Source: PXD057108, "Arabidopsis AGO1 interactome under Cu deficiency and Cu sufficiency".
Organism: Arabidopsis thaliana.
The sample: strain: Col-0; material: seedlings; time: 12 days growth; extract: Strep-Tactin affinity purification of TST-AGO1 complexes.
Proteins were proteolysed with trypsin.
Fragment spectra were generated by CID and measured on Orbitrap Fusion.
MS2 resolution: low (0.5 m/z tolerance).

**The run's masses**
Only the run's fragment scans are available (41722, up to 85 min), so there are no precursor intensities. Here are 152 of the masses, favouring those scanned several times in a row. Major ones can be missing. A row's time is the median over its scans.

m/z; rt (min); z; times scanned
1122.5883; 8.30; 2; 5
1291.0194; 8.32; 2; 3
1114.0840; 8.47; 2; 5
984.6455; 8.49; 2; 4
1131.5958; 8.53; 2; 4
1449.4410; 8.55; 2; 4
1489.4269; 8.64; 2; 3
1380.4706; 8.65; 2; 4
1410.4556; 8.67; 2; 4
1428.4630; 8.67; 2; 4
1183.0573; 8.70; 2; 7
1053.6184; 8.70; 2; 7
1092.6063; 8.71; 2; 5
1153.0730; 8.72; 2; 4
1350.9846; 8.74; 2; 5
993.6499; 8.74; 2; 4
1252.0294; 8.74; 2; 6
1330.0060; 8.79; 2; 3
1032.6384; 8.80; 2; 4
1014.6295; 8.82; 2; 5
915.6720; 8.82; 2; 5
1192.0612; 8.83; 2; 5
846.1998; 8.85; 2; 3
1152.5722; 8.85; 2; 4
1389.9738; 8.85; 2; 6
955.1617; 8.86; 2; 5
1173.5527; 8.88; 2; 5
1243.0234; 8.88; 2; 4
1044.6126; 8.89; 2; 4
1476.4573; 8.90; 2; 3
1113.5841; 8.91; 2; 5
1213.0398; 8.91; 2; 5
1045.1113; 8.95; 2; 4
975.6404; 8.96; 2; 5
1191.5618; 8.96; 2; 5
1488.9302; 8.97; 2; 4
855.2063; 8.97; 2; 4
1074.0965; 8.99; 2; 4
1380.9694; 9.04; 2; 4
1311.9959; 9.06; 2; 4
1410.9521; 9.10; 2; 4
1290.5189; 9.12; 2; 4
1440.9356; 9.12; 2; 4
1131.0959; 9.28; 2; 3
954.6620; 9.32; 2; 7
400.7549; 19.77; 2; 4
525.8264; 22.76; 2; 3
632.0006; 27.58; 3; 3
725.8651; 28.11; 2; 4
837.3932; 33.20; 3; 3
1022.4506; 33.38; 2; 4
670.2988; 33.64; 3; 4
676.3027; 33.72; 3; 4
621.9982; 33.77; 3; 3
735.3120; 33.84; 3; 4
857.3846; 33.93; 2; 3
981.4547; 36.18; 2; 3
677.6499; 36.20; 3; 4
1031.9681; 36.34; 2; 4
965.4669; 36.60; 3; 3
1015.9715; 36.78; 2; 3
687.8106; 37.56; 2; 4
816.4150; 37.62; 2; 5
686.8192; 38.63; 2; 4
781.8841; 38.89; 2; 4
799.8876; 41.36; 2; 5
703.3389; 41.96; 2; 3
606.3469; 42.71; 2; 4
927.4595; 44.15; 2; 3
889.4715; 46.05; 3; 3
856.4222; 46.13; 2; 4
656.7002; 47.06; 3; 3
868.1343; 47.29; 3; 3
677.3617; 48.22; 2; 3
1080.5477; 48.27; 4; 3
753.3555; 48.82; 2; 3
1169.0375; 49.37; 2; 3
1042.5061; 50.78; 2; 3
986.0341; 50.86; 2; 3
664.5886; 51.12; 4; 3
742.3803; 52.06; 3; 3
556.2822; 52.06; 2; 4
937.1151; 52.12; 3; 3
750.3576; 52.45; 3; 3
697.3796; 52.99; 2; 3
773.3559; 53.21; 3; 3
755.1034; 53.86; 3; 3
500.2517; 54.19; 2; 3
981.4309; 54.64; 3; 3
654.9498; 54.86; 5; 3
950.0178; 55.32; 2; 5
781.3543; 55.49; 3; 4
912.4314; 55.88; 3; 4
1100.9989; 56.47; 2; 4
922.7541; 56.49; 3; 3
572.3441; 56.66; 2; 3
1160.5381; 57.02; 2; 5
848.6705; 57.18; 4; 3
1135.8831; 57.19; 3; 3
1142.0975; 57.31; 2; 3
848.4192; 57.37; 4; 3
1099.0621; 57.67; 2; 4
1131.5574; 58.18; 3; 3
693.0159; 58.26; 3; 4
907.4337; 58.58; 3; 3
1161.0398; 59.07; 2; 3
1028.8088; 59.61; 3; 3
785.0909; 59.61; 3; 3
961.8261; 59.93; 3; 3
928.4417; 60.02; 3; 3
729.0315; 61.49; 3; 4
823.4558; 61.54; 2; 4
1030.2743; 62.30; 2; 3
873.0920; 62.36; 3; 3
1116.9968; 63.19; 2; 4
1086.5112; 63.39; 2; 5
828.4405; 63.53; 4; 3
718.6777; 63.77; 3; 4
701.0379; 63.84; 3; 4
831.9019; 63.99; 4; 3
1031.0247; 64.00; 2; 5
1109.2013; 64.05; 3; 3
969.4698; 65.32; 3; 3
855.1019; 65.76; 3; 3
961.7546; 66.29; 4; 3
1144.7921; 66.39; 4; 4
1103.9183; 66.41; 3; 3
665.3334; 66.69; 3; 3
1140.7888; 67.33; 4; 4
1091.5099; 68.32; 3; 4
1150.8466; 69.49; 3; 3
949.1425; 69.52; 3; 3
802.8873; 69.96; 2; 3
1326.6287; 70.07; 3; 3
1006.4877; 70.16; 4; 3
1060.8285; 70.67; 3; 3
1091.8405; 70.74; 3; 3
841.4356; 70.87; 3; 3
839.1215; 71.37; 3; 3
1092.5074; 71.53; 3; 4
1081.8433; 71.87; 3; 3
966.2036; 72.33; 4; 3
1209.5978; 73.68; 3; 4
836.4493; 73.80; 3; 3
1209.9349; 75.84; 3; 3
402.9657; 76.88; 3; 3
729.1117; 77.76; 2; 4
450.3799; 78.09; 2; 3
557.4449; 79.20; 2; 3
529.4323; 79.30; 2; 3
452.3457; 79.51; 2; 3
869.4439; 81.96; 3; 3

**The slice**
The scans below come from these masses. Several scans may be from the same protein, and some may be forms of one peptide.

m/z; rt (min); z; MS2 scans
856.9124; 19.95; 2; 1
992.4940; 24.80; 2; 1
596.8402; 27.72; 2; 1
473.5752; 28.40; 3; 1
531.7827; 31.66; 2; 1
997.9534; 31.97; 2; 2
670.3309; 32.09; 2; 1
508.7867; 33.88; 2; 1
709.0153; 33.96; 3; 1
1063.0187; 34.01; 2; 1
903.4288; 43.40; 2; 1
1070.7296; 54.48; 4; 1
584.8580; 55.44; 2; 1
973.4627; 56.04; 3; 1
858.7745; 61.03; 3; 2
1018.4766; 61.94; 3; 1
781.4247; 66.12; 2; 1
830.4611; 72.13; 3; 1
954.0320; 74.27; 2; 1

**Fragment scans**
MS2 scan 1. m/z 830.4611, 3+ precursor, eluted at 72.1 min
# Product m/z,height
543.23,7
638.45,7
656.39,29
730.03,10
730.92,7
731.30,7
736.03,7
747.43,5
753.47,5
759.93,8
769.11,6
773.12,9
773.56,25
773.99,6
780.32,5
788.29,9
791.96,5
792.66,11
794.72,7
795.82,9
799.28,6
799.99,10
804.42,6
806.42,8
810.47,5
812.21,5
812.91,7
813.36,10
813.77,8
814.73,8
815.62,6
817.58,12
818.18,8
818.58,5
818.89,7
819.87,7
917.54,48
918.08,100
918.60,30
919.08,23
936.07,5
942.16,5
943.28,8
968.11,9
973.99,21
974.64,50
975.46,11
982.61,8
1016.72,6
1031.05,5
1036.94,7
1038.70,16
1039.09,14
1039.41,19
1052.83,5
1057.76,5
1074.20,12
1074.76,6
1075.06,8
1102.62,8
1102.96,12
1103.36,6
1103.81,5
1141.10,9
Explained peaks:
  543.23 b6
  656.39 b7
  753.47 b8
  917.54 y15(2+)
  973.99 y16(2+)
  1039.09 y17(2+)
  1074.20 y18(2+)
  1102.96 y19(2+)
Shortlist:
* GDLGAELPIEEVPLLQEEIIRR (probable, 90%)
Source protein: Plastidial pyruvate kinase 3, chloroplastic (PKP3, Q93Z53)

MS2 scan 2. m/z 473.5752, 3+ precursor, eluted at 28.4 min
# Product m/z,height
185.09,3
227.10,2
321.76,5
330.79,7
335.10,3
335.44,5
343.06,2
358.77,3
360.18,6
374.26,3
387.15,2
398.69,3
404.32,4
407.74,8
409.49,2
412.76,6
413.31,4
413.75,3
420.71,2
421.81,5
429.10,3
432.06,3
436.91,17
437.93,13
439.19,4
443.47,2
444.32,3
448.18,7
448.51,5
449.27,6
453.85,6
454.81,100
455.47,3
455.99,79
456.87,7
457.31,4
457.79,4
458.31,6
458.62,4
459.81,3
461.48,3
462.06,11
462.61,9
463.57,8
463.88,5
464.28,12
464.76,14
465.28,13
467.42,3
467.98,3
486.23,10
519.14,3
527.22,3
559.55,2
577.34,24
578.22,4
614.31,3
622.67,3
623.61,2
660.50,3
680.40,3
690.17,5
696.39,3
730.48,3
Explained peaks:
  335.10 y2
  448.18 y3
  486.23 b9(2+)
  527.22 b5
  577.34 y4
  578.22 y4 isotope
Shortlist:
* LKNGNDSLEIC[Carbamidomethyl]R (probable, 90%)
Source protein: hypothetical protein (AT9943_LOCUS7852, A0A7G2EEC1)

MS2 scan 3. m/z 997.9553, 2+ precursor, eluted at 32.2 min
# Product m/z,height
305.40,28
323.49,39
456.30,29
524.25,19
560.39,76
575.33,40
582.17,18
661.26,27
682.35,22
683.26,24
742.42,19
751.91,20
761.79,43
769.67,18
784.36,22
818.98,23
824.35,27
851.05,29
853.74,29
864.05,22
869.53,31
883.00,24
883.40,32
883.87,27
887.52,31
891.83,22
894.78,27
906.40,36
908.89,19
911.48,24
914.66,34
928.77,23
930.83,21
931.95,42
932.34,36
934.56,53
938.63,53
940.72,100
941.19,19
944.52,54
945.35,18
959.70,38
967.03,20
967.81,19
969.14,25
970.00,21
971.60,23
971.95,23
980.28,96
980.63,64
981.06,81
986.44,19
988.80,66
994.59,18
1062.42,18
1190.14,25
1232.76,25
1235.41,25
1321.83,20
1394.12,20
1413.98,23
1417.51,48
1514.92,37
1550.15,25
Explained peaks:
  456.30 b4-18
  575.33 y5
  661.26 b11(2+)
  761.79 y13(2+)
  818.98 y14(2+)
  988.80 precursor-18(2+)
  1062.42 b9
Shortlist:
* IMNDKDEESKMVMPGDR (probable, 90%)
Source protein: Elongation factor Tu, chloroplastic (TUFA, P17745)

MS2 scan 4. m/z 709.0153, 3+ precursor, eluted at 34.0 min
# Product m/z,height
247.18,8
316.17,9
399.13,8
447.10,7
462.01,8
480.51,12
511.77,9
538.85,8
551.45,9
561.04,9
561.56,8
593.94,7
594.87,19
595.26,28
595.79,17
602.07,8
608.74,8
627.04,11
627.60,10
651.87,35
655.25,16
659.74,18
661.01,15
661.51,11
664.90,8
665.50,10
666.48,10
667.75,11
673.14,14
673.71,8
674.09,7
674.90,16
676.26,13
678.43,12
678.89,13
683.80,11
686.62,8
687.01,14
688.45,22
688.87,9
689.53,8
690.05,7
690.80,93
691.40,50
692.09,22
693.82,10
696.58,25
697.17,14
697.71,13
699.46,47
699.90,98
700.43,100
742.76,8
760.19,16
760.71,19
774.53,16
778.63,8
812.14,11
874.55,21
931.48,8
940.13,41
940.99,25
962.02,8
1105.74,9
Explained peaks:
  247.18 b2
  480.51 y9(2+)
  602.07 y11(2+)
  659.74 y12(2+)
  661.51 y6
  676.26 b12(2+) or y18(3+)
  760.71 y14(2+)
  774.53 y7 or b14-18(2+)
  812.14 b15(2+)
  874.55 y16(2+)
  940.13 y17(2+)
Shortlist:
* VFMEVDSDKDGKITGEQAR (probable, 90%)
Source protein: Calcium-binding EF hand family protein (ATEH1, Q9LM78)

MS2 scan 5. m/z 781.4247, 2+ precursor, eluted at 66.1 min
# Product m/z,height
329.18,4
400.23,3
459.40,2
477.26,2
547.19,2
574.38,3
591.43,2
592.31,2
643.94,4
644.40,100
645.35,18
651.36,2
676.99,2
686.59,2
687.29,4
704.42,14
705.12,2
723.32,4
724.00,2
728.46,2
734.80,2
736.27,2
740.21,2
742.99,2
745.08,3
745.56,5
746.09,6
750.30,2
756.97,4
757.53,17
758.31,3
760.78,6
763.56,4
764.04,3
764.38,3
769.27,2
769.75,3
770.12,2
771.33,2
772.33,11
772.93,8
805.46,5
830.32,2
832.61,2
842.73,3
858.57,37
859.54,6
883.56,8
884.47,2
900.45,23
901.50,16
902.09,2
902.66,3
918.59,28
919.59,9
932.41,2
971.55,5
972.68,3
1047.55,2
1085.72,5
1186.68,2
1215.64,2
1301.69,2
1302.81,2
Explained peaks:
  329.18 y3
  400.23 y4
  477.26 b4
  574.38 b5-17
  644.40 y6
  645.35 y6 isotope
  686.59 b6-18
  687.29 b6-17
  704.42 b6
  757.53 y7
  772.33 precursor-18(2+)
  805.46 b7
  858.57 y8
  859.54 y8 isotope
  900.45 b8-18
  918.59 b8
  919.59 b8 isotope
  971.55 y9
  972.68 y9 isotope
  1085.72 y10
  1186.68 y11
Shortlist:
* FLDTNLTIPFAGPR (confident, 99%)
Source protein: hypothetical protein (AT9943_LOCUS7852, A0A7G2EEC1)

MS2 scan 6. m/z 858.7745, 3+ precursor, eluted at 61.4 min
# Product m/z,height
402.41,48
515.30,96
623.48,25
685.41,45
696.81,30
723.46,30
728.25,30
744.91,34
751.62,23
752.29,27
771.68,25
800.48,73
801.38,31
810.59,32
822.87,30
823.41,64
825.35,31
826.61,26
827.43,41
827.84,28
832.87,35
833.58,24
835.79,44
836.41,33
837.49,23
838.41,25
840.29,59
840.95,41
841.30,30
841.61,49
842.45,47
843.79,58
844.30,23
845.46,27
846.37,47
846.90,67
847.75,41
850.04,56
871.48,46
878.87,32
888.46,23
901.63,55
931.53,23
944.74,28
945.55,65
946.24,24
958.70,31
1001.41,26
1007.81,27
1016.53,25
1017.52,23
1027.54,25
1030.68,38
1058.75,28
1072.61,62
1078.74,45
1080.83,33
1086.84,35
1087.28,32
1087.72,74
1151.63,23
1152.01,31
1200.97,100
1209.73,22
Explained peaks:
  402.41 y3
  515.30 y4
  623.48 b11(2+)
  685.41 y6
  752.29 b13(2+)
  800.48 y7
  801.38 y7 isotope
  871.48 y8
  901.63 b8
  945.55 b18(2+)
  958.70 y9
  1030.68 b20(2+)
  1072.61 y11
  1087.28 b21(2+)
  1200.97 b23(2+)
Shortlist:
* KMELSQAIVNMEQGGSADGLLQVR (probable, 90%)
Source protein: Calcium-binding EF hand family protein (ATEH1, Q9LM78)

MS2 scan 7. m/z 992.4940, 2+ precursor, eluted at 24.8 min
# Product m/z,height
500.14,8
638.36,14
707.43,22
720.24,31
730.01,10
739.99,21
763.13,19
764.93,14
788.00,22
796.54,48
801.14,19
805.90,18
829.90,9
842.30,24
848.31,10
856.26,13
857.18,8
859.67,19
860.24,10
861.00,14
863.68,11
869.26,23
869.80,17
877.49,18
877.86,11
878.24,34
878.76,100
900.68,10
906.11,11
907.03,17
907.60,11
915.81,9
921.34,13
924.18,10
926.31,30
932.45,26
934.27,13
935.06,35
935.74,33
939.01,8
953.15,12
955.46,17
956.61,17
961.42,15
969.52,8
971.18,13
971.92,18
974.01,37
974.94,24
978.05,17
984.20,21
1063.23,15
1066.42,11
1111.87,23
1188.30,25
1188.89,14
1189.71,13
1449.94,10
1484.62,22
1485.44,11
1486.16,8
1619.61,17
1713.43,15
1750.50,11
Explained peaks:
  500.14 b5
  796.54 y7
  869.26 b9
  926.31 b10
  1188.30 b12
  1484.62 y14
  1485.44 y14 isotope
Shortlist:
* GTGQRPSGQGFDQHSAVVR (probable, 90%)
Source protein: Btz domain-containing protein (C24_LOCUS1577, A0A5S9UHV7)

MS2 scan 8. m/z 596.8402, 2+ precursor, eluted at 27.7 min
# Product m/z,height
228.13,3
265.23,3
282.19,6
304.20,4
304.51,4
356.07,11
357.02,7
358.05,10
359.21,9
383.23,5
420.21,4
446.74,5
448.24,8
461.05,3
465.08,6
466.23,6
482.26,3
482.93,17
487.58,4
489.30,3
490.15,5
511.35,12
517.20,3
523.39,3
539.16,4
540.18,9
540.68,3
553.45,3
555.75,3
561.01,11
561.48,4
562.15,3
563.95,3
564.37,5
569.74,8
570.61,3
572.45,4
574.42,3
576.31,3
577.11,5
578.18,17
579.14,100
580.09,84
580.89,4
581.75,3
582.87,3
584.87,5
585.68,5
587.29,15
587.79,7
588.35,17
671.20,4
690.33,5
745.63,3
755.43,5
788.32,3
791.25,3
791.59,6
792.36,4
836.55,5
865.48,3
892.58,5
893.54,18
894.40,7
Explained peaks:
  282.19 b3-18
  511.35 y9(2+)
  836.55 y7
  893.54 y8
  894.40 y8 isotope
Shortlist:
* GNKGTTFVLQK (probable, 85%)
Source protein: Probable plastid-lipid-associated protein 12, chloroplastic (PAP12, Q8LAP6)

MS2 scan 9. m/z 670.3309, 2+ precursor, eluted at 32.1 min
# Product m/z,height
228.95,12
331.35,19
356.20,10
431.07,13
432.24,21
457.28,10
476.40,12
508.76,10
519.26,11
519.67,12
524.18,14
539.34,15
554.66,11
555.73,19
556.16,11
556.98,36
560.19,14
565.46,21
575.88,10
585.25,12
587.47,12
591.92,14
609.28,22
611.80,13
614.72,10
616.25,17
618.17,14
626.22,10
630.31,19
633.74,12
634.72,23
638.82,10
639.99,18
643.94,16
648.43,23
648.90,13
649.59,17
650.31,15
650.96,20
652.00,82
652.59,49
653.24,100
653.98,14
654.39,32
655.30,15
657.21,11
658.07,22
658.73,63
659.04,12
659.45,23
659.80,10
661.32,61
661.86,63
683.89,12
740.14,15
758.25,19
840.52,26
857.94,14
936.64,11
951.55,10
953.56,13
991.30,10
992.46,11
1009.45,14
Explained peaks:
  331.35 y3
  432.24 y4
  519.26 y5
  587.47 b6
  648.43 y6-18
  661.32 precursor-18(2+)
  840.52 y8
  953.56 y9
  992.46 b10-17
  1009.45 b10
Shortlist:
* NGSQISSFSTPSK (confident, 99%)
Source protein: hypothetical protein (AXX17_At1g07700, A0A178W5B6)

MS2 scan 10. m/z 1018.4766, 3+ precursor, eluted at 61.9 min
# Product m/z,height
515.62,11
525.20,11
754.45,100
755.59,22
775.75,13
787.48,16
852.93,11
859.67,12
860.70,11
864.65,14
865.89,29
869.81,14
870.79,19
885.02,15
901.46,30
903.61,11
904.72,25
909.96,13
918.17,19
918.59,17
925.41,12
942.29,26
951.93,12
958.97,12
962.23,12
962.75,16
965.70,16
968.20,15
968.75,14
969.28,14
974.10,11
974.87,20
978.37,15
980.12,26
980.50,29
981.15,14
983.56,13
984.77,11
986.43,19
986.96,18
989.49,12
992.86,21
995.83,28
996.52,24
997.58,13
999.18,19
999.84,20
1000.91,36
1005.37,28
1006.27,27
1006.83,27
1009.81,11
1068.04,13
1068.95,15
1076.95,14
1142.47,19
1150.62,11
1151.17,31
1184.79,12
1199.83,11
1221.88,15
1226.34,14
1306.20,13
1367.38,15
Explained peaks:
  754.45 y7
  755.59 y7 isotope
  787.48 b7
  901.46 y8
  1076.95 b20(2+)
  1150.62 b21(2+)
  1184.79 y22(2+)
  1306.20 b24(2+)
Shortlist:
* KDTDLLTYYGETSYSEASGAFPDVGNPR (probable, 90%)
Source protein: RNA recognition motif (RRM)-containing protein (ATSPEN2, F4JRD9)

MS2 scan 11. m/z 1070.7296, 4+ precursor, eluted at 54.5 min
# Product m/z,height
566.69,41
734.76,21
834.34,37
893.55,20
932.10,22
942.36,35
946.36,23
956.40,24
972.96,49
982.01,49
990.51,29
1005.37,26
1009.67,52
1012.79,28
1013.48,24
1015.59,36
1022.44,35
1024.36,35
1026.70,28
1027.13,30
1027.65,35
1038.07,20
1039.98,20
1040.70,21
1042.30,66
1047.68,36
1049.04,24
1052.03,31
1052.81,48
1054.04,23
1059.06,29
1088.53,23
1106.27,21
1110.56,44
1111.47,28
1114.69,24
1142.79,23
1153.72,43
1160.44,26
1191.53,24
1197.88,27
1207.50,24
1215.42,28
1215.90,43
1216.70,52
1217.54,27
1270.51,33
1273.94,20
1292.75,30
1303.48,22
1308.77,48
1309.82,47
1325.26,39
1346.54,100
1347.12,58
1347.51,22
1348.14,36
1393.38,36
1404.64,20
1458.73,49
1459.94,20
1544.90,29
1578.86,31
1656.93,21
Explained peaks:
  1005.37 y8
  1015.59 y26(3+)
  1088.53 y9-18
  1110.56 y29(3+)
  1153.72 y30(3+)
  1160.44 y19(2+)
  1207.50 a11
  1215.90 y32(3+)
  1325.26 b24(2+)
  1346.54 y35(3+) or b12-18
Shortlist:
* NQNDYGEETAIEPNAEGKPAYNKDDFFDTISC[Carbamidomethyl]NQLDR picked at isotope +1 (possible, 55%)
Source protein: Decapping 5-like protein (DCP5-L, Q9FH77), if the peptide is right

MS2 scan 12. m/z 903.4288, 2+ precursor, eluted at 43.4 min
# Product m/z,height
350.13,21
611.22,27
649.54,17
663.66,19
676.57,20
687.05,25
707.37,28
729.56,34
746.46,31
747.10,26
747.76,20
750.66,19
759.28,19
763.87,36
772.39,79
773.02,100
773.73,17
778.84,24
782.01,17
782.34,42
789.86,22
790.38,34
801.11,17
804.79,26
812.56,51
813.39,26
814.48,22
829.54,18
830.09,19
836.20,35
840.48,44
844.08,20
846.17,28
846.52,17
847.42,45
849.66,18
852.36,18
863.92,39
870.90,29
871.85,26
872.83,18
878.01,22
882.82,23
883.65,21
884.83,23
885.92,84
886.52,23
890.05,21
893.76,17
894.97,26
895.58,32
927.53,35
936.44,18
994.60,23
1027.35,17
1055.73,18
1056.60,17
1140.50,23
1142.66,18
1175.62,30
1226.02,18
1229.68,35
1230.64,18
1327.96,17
Explained peaks:
  350.13 b3
  772.39 y15(2+)
  812.56 y8
  813.39 y8 isotope
  830.09 y16(2+)
  927.53 y9
  994.60 b9
  1055.73 y10
  1142.66 y11
  1229.68 y12
  1230.64 y12 isotope
Shortlist:
* FDSINSSKDFGGAAFSR (confident, 99%)
Source protein: Calcium-binding EF hand family protein (ATEH1, Q9LM78)

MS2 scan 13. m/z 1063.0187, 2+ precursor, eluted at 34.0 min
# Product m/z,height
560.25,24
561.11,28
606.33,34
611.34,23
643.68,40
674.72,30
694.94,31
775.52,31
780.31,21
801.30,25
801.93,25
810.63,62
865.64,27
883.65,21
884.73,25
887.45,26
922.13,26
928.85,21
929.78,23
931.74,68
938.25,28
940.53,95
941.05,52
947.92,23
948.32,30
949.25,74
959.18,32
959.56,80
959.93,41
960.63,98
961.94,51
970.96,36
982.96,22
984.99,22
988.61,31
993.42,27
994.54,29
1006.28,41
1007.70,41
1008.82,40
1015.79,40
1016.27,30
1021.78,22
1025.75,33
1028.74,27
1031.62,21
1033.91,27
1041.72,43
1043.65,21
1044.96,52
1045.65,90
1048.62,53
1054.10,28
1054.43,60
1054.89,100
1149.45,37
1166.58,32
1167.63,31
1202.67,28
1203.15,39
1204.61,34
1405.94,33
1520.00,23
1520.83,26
Explained peaks:
  560.25 y5
  606.33 b5
  780.31 a7
  865.64 y16-18(2+)
  959.56 y9
  1054.43 precursor-18(2+)
  1166.58 b10
  1202.67 y11
  1520.00 y14
  1520.83 y14 isotope
Shortlist:
* VFMEVDSDKDGKITGEQAR (probable, 90%)
Source protein: Calcium-binding EF hand family protein (ATEH1, Q9LM78)

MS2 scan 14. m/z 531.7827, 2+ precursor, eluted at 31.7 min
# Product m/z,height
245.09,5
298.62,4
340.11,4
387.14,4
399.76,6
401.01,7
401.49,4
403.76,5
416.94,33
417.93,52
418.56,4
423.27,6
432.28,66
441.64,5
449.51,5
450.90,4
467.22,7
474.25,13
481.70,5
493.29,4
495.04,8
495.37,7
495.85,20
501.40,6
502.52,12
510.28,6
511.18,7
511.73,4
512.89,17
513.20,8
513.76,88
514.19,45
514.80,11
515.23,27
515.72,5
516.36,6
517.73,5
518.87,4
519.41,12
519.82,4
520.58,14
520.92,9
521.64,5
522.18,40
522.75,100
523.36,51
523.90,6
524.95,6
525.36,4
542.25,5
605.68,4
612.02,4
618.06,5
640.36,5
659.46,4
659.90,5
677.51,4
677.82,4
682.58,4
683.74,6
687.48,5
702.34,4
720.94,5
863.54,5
Explained peaks: none
Shortlist: unknown

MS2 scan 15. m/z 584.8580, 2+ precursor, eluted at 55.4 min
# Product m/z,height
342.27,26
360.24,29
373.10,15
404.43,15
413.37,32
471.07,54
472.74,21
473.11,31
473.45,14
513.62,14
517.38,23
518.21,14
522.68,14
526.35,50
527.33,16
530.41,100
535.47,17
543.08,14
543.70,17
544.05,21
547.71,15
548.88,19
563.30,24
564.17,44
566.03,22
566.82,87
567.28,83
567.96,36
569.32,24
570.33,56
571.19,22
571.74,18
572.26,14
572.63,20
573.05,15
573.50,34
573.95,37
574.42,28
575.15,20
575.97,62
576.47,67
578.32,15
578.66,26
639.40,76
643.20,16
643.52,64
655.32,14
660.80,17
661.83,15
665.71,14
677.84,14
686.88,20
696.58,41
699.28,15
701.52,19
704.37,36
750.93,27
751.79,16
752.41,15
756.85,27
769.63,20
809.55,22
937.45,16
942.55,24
Explained peaks:
  342.27 b3
  360.24 y3
  413.37 b4
  473.45 y4
  526.35 b5
  527.33 b5 isotope
  530.41 y5
  575.97 precursor-18(2+)
  639.40 b6
  643.52 y6
  696.58 b7
  809.55 b8
  942.55 y9
Shortlist:
* LIDALIGIQGR (confident, 99%)
Source protein: Probable plastid-lipid-associated protein 12, chloroplastic (PAP12, Q8LAP6)

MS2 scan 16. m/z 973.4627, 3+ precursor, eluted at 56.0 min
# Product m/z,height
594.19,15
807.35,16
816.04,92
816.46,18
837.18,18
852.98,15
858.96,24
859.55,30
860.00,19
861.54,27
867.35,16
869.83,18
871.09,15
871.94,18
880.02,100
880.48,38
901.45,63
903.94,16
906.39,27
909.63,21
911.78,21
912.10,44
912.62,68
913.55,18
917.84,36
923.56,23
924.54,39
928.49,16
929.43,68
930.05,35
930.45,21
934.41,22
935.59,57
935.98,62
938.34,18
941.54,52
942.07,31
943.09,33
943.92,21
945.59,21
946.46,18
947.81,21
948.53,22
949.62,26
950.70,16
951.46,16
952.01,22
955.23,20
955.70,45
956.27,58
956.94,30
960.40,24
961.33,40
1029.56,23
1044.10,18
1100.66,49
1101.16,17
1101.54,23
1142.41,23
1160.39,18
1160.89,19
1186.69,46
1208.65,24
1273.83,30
Explained peaks:
  816.04 y15(2+)
  861.54 y8
  867.35 b16(2+)
  880.02 y16(2+)
  929.43 y17(2+)
  935.59 y26(3+)
  948.53 b9
  960.40 y9
  1029.56 b19(2+)
  1100.66 y20(2+)
  1186.69 y11
  1273.83 y12
Shortlist:
* DSSTNTLNDLVKPMESPEVAENGVSER (probable, 90%)
Source protein: Btz domain-containing protein (C24_LOCUS1577, A0A5S9UHV7)

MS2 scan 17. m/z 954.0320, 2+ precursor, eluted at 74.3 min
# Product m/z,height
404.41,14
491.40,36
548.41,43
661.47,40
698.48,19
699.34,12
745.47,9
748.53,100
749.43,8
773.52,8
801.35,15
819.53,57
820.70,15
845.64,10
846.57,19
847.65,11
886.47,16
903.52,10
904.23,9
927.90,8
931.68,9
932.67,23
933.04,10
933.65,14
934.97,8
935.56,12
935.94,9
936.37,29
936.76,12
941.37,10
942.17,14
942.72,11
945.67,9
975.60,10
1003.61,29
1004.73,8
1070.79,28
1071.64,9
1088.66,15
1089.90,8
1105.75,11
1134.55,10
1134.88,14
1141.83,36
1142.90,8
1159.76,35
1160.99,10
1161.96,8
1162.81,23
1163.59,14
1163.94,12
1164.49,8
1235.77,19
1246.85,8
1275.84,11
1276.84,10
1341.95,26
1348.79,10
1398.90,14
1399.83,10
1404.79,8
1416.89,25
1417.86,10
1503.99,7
Explained peaks:
  404.41 y4
  491.40 y5
  548.41 y6
  661.47 y7
  745.47 a8
  748.53 y8
  749.43 y8 isotope
  773.52 b8
  819.53 y9
  820.70 y9 isotope
  932.67 y10
  975.60 b10
  1003.61 y11
  1004.73 y11 isotope
  1070.79 b11-18
  1071.64 b11-18 isotope
  1088.66 b11
  1159.76 b12
  1235.77 y13
  1246.85 b13
  1341.95 b14-18
  1348.79 y14
  1398.90 b15-18
  1399.83 b15-18 isotope
  1416.89 b15
  1417.86 b15 isotope
  1503.99 b16
Shortlist:
* TTLTAALTMALASIGSSVAK (confident, 99%)
Source protein: Elongation factor Tu, chloroplastic (TUFA, P17745)

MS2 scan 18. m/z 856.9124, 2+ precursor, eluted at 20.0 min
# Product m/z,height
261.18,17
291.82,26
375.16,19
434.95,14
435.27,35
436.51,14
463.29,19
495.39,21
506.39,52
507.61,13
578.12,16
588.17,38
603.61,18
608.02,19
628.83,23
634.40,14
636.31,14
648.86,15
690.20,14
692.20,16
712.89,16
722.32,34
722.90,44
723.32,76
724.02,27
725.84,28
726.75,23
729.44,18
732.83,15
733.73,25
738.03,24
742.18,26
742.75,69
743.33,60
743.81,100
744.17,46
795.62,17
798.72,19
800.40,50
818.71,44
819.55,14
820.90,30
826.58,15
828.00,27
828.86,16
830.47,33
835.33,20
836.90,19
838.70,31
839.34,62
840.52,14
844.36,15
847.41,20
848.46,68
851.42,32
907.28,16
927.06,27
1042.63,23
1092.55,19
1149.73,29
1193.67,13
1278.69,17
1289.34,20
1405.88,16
Explained peaks:
  435.27 y3
  506.39 y4
  634.40 y5
  1092.55 y9
  1193.67 y10
  1278.69 b12
Shortlist:
* TTSETTNQSEKAPYR (probable, 90%)
Source protein: Auxilin-related protein 1 (AUXI1, Q9SU08)

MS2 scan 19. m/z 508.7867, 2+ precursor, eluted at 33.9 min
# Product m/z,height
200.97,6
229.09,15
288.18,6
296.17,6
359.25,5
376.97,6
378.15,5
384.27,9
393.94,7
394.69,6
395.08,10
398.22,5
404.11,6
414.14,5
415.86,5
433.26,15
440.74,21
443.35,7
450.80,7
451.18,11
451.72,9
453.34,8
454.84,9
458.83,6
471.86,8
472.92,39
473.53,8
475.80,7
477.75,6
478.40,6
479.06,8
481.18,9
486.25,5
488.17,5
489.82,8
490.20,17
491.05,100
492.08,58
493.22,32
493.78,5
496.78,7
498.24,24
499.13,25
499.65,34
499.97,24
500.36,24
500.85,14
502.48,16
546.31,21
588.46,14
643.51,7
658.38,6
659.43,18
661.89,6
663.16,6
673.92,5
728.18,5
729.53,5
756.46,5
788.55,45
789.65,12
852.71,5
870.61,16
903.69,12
Explained peaks:
  229.09 b2
  359.25 y3
  395.08 y7(2+)
  499.65 precursor-18(2+)
  588.46 y5
  658.38 b6
  659.43 y6
  788.55 y7
  789.65 y7 isotope
  870.61 b8
  903.69 y8
Shortlist:
* IDEATQLVK (confident, 99%)
Source protein: Pentatricopeptide repeat-containing protein At3g13150 (At3g13150, Q9LK58)

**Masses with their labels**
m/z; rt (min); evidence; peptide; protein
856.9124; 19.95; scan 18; TTSETTNQSEKAPYR; AUXI1
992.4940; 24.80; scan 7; GTGQRPSGQGFDQHSAVVR; Btz domain-containing protein (A0A5S9UHV7)
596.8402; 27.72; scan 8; GNKGTTFVLQK; PAP12
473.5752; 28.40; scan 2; LKNGNDSLEIC[Carbamidomethyl]R; hypothetical protein (A0A7G2EEC1)
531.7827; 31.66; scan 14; unknown; -
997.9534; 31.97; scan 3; IMNDKDEESKMVMPGDR; TUFA
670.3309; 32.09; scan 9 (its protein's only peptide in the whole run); NGSQISSFSTPSK; hypothetical protein (A0A178W5B6) (rests on one peptide)
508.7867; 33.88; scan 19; IDEATQLVK; At3g13150
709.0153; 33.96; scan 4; VFMEVDSDKDGKITGEQAR; ATEH1
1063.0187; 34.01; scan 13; VFMEVDSDKDGKITGEQAR; ATEH1
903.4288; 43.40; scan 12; FDSINSSKDFGGAAFSR; ATEH1
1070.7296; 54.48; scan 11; NQNDYGEETAIEPNAEGKPAYNKDDFFDTISC[Carbamidomethyl]NQLDR picked at isotope +1 (uncertain); DCP5-L, if the peptide is right
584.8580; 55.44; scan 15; LIDALIGIQGR; PAP12
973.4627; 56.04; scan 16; DSSTNTLNDLVKPMESPEVAENGVSER; Btz domain-containing protein (A0A5S9UHV7)
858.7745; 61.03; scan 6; KMELSQAIVNMEQGGSADGLLQVR; ATEH1
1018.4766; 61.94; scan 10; KDTDLLTYYGETSYSEASGAFPDVGNPR; ATSPEN2
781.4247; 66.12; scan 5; FLDTNLTIPFAGPR; hypothetical protein (A0A7G2EEC1)
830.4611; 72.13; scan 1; GDLGAELPIEEVPLLQEEIIRR; PKP3
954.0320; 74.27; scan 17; TTLTAALTMALASIGSSVAK; TUFA

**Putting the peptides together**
- Scans 2 and 5: 2 peptides of hypothetical protein (AT9943_LOCUS7852, A0A7G2EEC1). These scans cover residues 49-60 and 259-272 of its 2252 residues.
- Scans 3 and 17: 2 peptides of Elongation factor Tu, chloroplastic (TUFA, P17745). These scans cover residues 93-112 and 422-438 of its 476 residues.
- Scans 4, 6, 12 and 13: 3 peptides of Calcium-binding EF hand family protein (ATEH1, Q9LM78). These scans cover residues 366-384, 625-648 and 920-936 of its 1019 residues.
- Scans 7 and 16: 2 peptides of Btz domain-containing protein (C24_LOCUS1577, A0A5S9UHV7). These scans cover residues 375-393 and 540-566 of its 619 residues.
- Scans 8 and 15: 2 peptides of Probable plastid-lipid-associated protein 12, chloroplastic (PAP12, Q8LAP6). These scans cover residues 78-88 and 244-254 of its 409 residues.